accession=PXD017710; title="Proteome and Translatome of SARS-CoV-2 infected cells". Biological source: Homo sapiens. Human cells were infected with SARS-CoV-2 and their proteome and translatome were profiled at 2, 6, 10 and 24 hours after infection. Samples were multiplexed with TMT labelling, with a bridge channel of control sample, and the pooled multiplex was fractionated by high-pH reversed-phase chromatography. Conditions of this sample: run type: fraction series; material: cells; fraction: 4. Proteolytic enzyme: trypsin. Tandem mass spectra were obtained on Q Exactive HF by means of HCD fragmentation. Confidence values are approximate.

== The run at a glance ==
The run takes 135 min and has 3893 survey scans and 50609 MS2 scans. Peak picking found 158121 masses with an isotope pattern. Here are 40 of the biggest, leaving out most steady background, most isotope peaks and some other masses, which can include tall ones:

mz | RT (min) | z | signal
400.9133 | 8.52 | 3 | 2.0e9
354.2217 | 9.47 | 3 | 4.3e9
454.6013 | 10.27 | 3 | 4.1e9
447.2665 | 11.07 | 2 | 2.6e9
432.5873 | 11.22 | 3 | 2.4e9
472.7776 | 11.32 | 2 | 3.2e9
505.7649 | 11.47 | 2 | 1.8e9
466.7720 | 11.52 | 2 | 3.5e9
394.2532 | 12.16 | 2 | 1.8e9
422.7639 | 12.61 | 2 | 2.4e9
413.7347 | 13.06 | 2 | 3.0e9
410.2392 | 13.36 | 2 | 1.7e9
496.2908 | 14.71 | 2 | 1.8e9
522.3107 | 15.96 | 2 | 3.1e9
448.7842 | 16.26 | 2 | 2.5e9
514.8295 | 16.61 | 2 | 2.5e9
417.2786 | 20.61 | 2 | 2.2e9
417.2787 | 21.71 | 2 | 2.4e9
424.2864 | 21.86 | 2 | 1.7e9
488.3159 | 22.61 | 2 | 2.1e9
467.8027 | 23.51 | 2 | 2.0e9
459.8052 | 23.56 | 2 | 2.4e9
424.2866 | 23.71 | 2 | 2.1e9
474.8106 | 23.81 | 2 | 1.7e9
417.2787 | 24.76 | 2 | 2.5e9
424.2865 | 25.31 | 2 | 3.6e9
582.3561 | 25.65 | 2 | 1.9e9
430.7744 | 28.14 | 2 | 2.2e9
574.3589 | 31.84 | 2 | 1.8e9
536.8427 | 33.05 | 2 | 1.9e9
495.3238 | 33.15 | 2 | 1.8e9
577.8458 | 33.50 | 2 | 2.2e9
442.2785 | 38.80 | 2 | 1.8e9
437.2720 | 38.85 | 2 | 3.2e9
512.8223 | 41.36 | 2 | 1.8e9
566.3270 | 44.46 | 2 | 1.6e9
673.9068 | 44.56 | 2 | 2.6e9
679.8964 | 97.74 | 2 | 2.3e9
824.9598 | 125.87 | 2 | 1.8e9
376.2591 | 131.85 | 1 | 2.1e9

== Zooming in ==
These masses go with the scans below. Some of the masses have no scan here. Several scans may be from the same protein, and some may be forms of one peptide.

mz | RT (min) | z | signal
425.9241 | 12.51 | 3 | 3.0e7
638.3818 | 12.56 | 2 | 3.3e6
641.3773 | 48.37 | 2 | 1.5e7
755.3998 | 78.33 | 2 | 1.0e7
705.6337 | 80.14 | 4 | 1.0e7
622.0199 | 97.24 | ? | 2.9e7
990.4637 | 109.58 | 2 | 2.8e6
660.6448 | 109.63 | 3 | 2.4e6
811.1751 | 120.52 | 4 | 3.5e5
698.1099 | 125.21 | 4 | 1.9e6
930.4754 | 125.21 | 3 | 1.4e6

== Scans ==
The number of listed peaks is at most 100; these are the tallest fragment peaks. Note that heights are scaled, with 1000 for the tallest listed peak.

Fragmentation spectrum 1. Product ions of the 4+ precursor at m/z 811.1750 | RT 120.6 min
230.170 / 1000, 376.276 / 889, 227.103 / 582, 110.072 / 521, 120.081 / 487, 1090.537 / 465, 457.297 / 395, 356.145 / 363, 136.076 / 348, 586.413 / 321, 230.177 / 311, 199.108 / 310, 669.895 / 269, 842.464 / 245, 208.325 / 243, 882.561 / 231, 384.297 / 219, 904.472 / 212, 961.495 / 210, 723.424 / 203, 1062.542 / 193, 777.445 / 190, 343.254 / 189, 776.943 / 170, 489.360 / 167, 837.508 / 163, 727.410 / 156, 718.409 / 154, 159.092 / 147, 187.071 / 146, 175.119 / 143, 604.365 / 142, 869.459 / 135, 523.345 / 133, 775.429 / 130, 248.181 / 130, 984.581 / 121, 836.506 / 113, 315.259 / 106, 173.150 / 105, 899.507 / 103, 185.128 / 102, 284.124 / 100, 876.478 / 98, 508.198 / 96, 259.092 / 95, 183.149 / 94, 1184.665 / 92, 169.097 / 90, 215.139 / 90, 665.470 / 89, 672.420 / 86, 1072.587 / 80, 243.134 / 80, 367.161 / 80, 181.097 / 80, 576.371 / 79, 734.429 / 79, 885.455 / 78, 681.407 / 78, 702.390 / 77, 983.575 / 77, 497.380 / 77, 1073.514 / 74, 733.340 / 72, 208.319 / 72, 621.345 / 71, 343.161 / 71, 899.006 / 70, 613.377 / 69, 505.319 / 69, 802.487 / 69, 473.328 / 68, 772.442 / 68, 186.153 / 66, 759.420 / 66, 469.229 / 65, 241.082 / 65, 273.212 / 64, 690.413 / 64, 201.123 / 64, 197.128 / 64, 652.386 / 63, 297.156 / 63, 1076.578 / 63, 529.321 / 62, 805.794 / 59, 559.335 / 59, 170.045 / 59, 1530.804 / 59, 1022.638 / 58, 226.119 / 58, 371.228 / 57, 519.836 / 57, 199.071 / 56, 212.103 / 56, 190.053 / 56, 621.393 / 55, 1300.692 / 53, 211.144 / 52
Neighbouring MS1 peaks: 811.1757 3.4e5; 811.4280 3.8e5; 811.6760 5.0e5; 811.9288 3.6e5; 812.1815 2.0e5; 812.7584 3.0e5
Sequences that fit:
- (tmt)-LNFNGEGEPEELMVDNWRPAQPLK(tmt): high, 99%
Peak labels: 376.276 is y1, 489.360 is y2, 586.413 is y3, 882.561 is y6, 519.836 is y7²⁺, 669.895 is y9²⁺, 727.410 is y10²⁺, 776.943 is y11²⁺, 842.464 is y12²⁺, 899.006 is y13²⁺, 1076.578 is y16²⁺, 343.254 is b1, 457.297 is b2, 604.365 is b3, 718.409 is b4, 775.429 is b5, 904.472 is b6, 961.495 is b7, 1090.537 is b8, 1073.514 is b8-NH3, 315.259 is a1, 576.371 is a3, 690.413 is a4, 876.478 is a6, 1062.542 is a8, 284.124 is int(GEP), 297.156 is int(PAQ), 356.145 is int(EPE), 469.229 is int(PEEL), 120.081 is immonium F, 159.092 is immonium W, 230.170 is tag ion, 777.445 is y11²⁺ M+1, 899.507 is y13²⁺ M+1

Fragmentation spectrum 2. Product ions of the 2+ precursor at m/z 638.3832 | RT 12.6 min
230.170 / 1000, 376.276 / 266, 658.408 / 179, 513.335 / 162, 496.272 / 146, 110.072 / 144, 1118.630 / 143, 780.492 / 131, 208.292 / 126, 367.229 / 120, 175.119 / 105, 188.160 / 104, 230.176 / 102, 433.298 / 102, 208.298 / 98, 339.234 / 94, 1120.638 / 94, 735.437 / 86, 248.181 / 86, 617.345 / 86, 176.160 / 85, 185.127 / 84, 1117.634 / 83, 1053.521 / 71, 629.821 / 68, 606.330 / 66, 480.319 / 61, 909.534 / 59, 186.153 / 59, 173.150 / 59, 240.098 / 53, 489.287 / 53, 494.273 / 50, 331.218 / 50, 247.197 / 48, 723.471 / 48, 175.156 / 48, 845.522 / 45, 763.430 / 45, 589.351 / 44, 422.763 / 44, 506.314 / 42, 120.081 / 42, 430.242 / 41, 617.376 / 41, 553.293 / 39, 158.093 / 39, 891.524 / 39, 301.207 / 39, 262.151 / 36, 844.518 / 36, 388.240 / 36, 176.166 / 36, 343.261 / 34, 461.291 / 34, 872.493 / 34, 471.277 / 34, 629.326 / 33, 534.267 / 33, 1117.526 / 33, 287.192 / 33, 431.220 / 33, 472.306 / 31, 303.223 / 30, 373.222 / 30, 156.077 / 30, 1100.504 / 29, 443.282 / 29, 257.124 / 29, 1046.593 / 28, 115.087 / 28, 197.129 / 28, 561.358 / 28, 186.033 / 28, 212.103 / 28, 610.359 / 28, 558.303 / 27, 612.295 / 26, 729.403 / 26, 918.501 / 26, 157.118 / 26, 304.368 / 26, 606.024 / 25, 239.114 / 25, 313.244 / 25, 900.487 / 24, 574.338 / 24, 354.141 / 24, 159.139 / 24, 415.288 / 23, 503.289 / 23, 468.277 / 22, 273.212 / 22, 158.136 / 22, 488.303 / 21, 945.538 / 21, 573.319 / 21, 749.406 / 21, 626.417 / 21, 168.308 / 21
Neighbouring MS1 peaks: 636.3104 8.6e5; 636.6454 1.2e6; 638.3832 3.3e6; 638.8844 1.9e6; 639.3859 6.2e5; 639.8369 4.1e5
Sequences that fit:
- (tmt)-HEGPLHK(tmt): high, 99%
Peak labels: 376.276 is y1, 513.335 is y2, 626.417 is y3, 723.471 is y4, 780.492 is y5, 909.534 is y6, 367.229 is b1, 496.272 is b2, 553.293 is b3, 763.430 is b5, 900.487 is b6, 891.524 is y6-H2O, 339.234 is a1, 468.277 is a2, 735.437 is a5, 872.493 is a6, 110.072 is immonium H, 230.170 is tag ion
Looks chimeric with: (tmt)-TGTQPQGK(tmt)/2 at m/z 637.88, with 388.240 is b2, 433.298 is y2, 489.287 is b3, 561.358 is y3, 617.345 is b4, 658.408 is y4

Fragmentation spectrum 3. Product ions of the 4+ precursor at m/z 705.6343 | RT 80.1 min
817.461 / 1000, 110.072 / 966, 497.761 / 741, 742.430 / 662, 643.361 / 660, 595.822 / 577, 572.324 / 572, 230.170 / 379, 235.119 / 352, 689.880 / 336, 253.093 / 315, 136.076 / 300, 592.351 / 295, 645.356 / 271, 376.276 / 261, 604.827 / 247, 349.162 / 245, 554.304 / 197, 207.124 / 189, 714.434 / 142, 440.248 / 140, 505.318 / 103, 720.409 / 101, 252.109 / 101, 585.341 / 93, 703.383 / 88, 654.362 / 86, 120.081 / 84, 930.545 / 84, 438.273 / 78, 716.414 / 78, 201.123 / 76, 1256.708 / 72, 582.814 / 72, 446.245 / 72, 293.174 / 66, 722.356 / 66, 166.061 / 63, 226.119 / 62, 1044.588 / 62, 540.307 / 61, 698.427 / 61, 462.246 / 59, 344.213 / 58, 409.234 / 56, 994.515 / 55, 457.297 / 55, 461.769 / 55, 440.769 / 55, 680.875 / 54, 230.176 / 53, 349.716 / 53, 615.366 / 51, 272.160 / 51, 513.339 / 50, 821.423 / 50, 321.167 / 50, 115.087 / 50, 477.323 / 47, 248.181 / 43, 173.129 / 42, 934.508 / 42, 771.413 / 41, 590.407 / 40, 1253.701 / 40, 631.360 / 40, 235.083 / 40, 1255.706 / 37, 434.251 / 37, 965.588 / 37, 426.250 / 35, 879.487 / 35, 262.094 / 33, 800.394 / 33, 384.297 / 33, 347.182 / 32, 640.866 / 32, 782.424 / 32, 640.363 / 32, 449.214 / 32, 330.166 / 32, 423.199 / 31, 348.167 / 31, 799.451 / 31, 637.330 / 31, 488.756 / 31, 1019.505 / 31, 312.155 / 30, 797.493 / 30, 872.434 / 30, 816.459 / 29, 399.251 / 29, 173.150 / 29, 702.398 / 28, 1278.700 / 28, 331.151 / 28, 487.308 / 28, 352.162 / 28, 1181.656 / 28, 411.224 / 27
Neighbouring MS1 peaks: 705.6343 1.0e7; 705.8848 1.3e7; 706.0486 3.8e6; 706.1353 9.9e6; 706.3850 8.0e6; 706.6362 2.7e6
Sequences that fit:
- (tmt)-NLDAVHDITVAYPHNIPQSEK(tmt): high, 99%
Peak labels: 376.276 is y1, 505.318 is y2, 592.351 is y3, 720.409 is y4, 817.461 is y5, 409.234 is y5²⁺, 930.545 is y6, 1044.588 is y7, 1181.656 is y8, 1278.700 is y9, 344.213 is b1, 457.297 is b2, 572.324 is b3, 643.361 is b4, 742.430 is b5, 879.487 is b6, 440.248 is b6²⁺, 994.515 is b7, 497.761 is b7²⁺, 554.304 is b8²⁺, 604.827 is b9²⁺, 654.362 is b10²⁺, 689.880 is b11²⁺, 771.413 is b12²⁺, 487.308 is y2-H2O, 702.398 is y4-H2O, 703.383 is y4-NH3, 799.451 is y5-H2O, 582.814 is y8-NH3²⁺, 488.756 is b7-H2O²⁺, 595.822 is b9-H2O²⁺, 645.356 is b10-H2O²⁺, 680.875 is b11-H2O²⁺, 615.366 is a4, 714.434 is a5, 173.129 is int(TV-CO), 201.123 is int(TV), 207.124 is int(PH-CO), 226.119 is int(PQ), 235.119 is int(PH), 252.109 is int(HN), 253.093 is int(HD), 272.160 is int(TVA), 312.155 is int(DIT-H2O), 330.166 is int(DIT), 349.162 is int(PHN), 352.162 is int(VHD), 423.199 is int(DAVH), 462.246 is int(PHNI), 110.072 is immonium H, 136.076 is immonium Y, 230.170 is tag ion

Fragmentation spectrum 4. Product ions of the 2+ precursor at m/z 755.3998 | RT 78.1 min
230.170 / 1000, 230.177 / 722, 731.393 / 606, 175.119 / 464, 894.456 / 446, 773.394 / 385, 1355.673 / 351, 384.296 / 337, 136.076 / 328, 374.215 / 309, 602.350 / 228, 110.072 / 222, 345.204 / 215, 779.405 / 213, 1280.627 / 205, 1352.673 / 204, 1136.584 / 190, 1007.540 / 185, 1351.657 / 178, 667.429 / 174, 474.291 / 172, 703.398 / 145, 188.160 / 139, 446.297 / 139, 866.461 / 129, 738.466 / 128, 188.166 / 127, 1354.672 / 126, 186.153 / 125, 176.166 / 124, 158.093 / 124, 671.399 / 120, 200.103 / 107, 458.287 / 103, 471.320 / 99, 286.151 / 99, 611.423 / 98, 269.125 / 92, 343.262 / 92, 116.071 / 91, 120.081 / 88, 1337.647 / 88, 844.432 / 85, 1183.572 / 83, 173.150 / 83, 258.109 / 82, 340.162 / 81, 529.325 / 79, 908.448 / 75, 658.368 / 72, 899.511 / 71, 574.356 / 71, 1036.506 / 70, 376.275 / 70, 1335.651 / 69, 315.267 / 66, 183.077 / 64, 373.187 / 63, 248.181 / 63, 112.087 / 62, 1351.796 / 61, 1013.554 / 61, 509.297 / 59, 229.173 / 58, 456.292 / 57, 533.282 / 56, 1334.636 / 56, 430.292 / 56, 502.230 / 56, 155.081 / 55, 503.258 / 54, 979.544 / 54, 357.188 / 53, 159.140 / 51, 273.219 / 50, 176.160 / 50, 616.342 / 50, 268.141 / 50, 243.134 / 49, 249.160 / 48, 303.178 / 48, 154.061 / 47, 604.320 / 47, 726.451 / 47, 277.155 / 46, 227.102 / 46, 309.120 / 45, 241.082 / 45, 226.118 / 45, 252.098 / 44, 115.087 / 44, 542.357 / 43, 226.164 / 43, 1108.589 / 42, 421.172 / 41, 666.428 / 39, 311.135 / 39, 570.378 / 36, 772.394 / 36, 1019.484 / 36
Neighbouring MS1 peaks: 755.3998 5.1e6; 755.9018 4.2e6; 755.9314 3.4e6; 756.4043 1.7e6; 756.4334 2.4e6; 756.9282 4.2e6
Sequences that fit:
- (tmt)-PFQEYLEAQR: high, 99%
Peak labels: 175.119 is y1, 303.178 is y2, 374.215 is y3, 503.258 is y4, 616.342 is y5, 779.405 is y6, 908.448 is y7, 1036.506 is y8, 1183.572 is y9, 474.291 is b2, 602.350 is b3, 731.393 is b4, 894.456 is b5, 1007.540 is b6, 1136.584 is b7, 158.093 is y1-NH3, 286.151 is y2-NH3, 357.188 is y3-NH3, 1019.484 is y8-NH3, 446.297 is a2, 574.356 is a3, 703.398 is a4, 866.461 is a5, 979.544 is a6, 1108.589 is a7, 421.172 is int(QEY), 112.087 is immonium R-NH3, 120.081 is immonium F, 136.076 is immonium Y, 230.170 is tag ion

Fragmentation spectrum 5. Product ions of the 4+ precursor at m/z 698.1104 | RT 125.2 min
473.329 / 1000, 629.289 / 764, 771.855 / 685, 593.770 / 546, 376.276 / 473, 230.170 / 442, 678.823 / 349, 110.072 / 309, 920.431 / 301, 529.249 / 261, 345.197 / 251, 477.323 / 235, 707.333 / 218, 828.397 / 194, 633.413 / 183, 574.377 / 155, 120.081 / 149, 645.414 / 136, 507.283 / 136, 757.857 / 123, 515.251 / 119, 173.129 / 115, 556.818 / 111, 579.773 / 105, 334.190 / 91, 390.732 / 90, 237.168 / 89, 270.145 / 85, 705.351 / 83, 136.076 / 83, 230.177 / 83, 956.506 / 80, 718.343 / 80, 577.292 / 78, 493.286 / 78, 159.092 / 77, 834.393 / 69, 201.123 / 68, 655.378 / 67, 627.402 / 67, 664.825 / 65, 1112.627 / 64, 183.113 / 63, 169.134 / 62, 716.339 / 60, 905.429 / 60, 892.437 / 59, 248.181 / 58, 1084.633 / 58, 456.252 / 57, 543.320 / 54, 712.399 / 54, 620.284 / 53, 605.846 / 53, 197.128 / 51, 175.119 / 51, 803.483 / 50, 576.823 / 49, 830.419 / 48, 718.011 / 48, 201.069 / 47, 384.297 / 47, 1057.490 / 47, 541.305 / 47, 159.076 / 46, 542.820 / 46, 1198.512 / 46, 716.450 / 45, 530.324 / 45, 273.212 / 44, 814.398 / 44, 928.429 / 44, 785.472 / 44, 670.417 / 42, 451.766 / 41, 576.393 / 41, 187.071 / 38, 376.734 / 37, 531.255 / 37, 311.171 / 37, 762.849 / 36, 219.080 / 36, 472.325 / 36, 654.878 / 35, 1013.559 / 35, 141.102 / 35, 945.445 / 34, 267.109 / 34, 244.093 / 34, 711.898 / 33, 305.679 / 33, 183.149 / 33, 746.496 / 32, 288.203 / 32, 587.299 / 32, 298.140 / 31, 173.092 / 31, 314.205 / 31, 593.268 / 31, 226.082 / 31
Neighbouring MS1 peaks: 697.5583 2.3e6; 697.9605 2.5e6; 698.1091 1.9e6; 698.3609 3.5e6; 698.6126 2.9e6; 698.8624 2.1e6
Sequences that fit:
- (tmt)-N(deam)GANEGFHEAVGEIMSLSAATPK(tmt): high, 98%
Peak labels: 376.276 is y1, 473.329 is y2, 237.168 is y2²⁺, 574.377 is y3, 645.414 is y4, 716.450 is y5, 803.483 is y6, 345.197 is b1, 587.299 is b4, 716.339 is b5, 920.431 is b7, 1057.490 is b8, 529.249 is b8²⁺, 593.770 is b9²⁺, 629.289 is b10²⁺, 678.823 is b11²⁺, 707.333 is b12²⁺, 771.855 is b13²⁺, 828.397 is b14²⁺, 627.402 is y4-H2O, 314.205 is y4-H2O²⁺, 785.472 is y6-H2O, 620.284 is b10-H2O²⁺, 762.849 is b13-H2O²⁺, 928.429 is b16-H2O²⁺, 892.437 is a7, 159.076 is int(SA), 173.092 is int(AT), 173.129 is int(SL-CO), 183.113 is int(SL-H2O), 187.071 is int(EG), 201.069 is int(MS-H2O), 201.123 is int(SL), 219.080 is int(MS), 226.082 is int(NE-H2O), 244.093 is int(NE), 267.109 is int(HE), 270.145 is int(ATP), 110.072 is immonium H, 120.081 is immonium F, 230.170 is tag ion

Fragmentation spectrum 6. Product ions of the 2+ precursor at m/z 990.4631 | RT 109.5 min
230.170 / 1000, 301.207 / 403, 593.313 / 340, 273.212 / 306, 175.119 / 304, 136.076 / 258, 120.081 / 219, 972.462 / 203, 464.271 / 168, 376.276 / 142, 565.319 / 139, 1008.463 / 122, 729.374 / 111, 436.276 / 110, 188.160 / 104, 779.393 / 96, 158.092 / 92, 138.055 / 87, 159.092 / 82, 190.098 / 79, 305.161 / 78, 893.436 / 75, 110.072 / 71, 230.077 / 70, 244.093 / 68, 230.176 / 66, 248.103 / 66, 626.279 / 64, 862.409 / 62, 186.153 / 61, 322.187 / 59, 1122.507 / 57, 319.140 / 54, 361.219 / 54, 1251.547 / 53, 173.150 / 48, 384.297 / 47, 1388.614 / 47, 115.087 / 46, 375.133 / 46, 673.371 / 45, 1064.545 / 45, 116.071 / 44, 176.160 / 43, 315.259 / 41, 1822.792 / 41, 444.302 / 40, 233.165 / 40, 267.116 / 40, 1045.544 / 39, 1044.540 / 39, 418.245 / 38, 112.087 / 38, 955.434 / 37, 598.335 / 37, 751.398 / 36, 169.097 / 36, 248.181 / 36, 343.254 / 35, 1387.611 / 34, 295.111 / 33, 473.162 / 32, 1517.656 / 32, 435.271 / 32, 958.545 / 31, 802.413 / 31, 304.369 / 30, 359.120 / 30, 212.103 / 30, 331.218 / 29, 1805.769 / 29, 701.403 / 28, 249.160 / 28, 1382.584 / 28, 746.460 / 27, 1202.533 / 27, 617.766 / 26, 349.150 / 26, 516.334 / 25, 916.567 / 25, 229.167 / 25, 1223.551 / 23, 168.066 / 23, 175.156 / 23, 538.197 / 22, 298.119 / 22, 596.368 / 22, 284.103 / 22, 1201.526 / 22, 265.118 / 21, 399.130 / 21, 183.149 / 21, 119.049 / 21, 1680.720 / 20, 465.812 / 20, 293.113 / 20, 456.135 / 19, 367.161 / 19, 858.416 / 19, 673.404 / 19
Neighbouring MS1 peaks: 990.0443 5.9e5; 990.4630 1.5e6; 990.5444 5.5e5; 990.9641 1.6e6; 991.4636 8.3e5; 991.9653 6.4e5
Sequences that fit:
- (tmt)-AYEWNDNEMYLFR: high, 99%
Peak labels: 175.119 is y1, 322.187 is y2, 435.271 is y3, 598.335 is y4, 729.374 is y5, 858.416 is y6, 972.462 is y7, 1201.526 is y9, 1387.611 is y10, 301.207 is b1, 464.271 is b2, 593.313 is b3, 779.393 is b4, 893.436 is b5, 1008.463 is b6, 1122.507 is b7, 1251.547 is b8, 1382.584 is b9, 158.092 is y1-NH3, 305.161 is y2-NH3, 418.245 is y3-NH3, 955.434 is y7-NH3, 273.212 is a1, 436.276 is a2, 565.319 is a3, 751.398 is a4, 1223.551 is a8, 230.077 is int(ND), 244.093 is int(NE), 265.118 is int(YE-CO), 267.116 is int(MY-CO), 293.113 is int(YE), 295.111 is int(MY), 359.120 is int(DNE), 375.133 is int(NEM), 473.162 is int(NDNE), 538.197 is int(NEMY), 112.087 is immonium R-NH3, 120.081 is immonium F, 136.076 is immonium Y, 159.092 is immonium W, 230.170 is tag ion, 1202.533 is y9 M+1, 1388.614 is y10 M+1

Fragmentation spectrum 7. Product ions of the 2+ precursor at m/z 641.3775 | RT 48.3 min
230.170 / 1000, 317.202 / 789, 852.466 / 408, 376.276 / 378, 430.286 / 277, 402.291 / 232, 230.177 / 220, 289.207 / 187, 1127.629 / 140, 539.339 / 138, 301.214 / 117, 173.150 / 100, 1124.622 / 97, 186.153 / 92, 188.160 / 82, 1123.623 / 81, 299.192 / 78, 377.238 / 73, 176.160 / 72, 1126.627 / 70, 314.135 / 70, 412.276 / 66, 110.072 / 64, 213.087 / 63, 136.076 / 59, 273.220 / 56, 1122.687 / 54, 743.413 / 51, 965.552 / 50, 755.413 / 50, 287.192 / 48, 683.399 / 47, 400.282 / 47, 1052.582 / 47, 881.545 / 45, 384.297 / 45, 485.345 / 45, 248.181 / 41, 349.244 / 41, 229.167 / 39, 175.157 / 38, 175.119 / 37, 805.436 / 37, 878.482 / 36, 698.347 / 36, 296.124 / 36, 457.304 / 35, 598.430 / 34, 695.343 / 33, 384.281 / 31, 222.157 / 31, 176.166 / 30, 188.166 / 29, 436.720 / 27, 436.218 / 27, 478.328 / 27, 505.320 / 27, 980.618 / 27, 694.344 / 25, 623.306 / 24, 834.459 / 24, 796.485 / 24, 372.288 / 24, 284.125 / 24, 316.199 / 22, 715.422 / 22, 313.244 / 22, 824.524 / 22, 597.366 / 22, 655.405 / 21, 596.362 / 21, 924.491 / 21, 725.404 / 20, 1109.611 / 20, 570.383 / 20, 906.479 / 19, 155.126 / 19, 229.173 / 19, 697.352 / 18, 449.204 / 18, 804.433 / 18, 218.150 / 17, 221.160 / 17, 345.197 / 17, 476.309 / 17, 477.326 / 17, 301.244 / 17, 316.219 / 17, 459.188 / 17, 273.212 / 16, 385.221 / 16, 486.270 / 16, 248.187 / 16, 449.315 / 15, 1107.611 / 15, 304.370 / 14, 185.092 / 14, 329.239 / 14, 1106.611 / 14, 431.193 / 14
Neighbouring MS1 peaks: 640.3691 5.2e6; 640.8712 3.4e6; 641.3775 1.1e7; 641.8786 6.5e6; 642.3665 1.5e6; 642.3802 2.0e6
Sequences that fit:
- (tmt)-SLPDTYK(tmt): low, 40%
Peak labels: 376.276 is y1, 539.339 is y2, 755.413 is y4, 852.466 is y5, 965.552 is y6, 317.202 is b1, 430.286 is b2, 743.413 is b5, 906.479 is b6, 834.459 is y5-H2O, 412.276 is b2-H2O, 725.404 is b5-H2O, 289.207 is a1, 402.291 is a2, 715.422 is a5, 878.482 is a6, 296.124 is int(PDT-H2O), 314.135 is int(PDT), 136.076 is immonium Y, 230.170 is tag ion

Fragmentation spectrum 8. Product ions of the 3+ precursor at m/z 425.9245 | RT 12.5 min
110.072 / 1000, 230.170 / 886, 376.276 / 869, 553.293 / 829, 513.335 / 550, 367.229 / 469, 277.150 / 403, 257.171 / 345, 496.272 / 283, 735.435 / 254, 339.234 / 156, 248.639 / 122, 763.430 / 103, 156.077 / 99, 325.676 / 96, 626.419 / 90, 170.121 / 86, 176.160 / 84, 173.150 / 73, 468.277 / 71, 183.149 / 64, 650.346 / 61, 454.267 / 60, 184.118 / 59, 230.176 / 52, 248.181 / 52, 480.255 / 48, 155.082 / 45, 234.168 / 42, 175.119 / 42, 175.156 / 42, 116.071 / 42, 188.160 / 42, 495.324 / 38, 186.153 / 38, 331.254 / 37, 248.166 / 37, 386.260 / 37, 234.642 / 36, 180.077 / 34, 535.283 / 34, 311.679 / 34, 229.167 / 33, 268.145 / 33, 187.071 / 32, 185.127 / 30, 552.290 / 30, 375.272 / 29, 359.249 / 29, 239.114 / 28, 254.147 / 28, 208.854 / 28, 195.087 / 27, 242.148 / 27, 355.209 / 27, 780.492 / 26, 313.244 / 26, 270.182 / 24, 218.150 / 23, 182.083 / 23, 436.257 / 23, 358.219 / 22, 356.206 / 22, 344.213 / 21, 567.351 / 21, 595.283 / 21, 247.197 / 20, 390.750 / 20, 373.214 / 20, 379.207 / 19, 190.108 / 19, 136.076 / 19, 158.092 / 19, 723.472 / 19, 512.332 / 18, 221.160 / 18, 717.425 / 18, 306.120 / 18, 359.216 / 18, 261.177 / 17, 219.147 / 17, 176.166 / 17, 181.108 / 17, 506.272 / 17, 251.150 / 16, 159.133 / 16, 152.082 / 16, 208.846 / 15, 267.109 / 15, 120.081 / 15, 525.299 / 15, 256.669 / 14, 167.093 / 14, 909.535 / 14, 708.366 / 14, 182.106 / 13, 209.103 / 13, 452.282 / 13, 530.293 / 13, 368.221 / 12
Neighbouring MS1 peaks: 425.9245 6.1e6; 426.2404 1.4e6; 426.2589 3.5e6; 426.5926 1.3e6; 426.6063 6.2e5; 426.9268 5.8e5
Same neutral mass as scan 2, at another charge and at about the same time. The peaks in common include that scan's b3, b5, y1, y2, y3, y4, y5 and y6.
Sequences that fit:
- (tmt)-HEGPLHK(tmt): high, 99%
Peak labels: 376.276 is y1, 513.335 is y2, 257.171 is y2²⁺, 626.419 is y3, 723.472 is y4, 780.492 is y5, 390.750 is y5²⁺, 909.535 is y6, 367.229 is b1, 184.118 is b1²⁺, 496.272 is b2, 248.639 is b2²⁺, 553.293 is b3, 277.150 is b3²⁺, 650.346 is b4, 325.676 is b4²⁺, 763.430 is b5, 359.249 is y1-NH3, 495.324 is y2-H2O, 535.283 is b3-H2O, 268.145 is b3-H2O²⁺, 373.214 is b5-H2O²⁺, 339.234 is a1, 468.277 is a2, 525.299 is a3, 735.435 is a5, 155.082 is int(GP), 187.071 is int(EG), 251.150 is int(LH), 110.072 is immonium H, 230.170 is tag ion

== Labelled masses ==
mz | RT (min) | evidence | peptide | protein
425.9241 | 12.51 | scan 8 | (tmt)-HEGPLHK(tmt) | ACE2
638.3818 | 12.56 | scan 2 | (tmt)-HEGPLHK(tmt) | ACE2
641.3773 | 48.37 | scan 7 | (tmt)-SLPDTYK(tmt) (only a guess) | ASH2L, if the peptide is right
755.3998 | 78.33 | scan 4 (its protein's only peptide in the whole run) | (tmt)-PFQEYLEAQR | VMP1 (rests on one peptide)
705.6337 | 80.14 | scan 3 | (tmt)-NLDAVHDITVAYPHNIPQSEK(tmt) | LCLAT1
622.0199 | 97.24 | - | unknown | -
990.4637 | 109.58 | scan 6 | (tmt)-AYEWNDNEMYLFR | ACE2
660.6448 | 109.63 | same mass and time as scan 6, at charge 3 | (tmt)-AYEWNDNEMYLFR | ACE2
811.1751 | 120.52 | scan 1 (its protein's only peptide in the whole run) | (tmt)-LNFNGEGEPEELMVDNWRPAQPLK(tmt) | CA2 (rests on one peptide)
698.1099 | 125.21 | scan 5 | (tmt)-N(deam)GANEGFHEAVGEIMSLSAATPK(tmt) | ACE2
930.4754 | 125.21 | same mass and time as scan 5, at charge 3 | (tmt)-N(deam)GANEGFHEAVGEIMSLSAATPK(tmt) | ACE2

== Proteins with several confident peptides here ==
- Scans 2, 5, 6 and 8: 3 peptides of Angiotensin-converting enzyme 2 (ACE2, Q9BYF1). These scans cover residues 394-416, 535-541 and 632-644 of its 805 residues.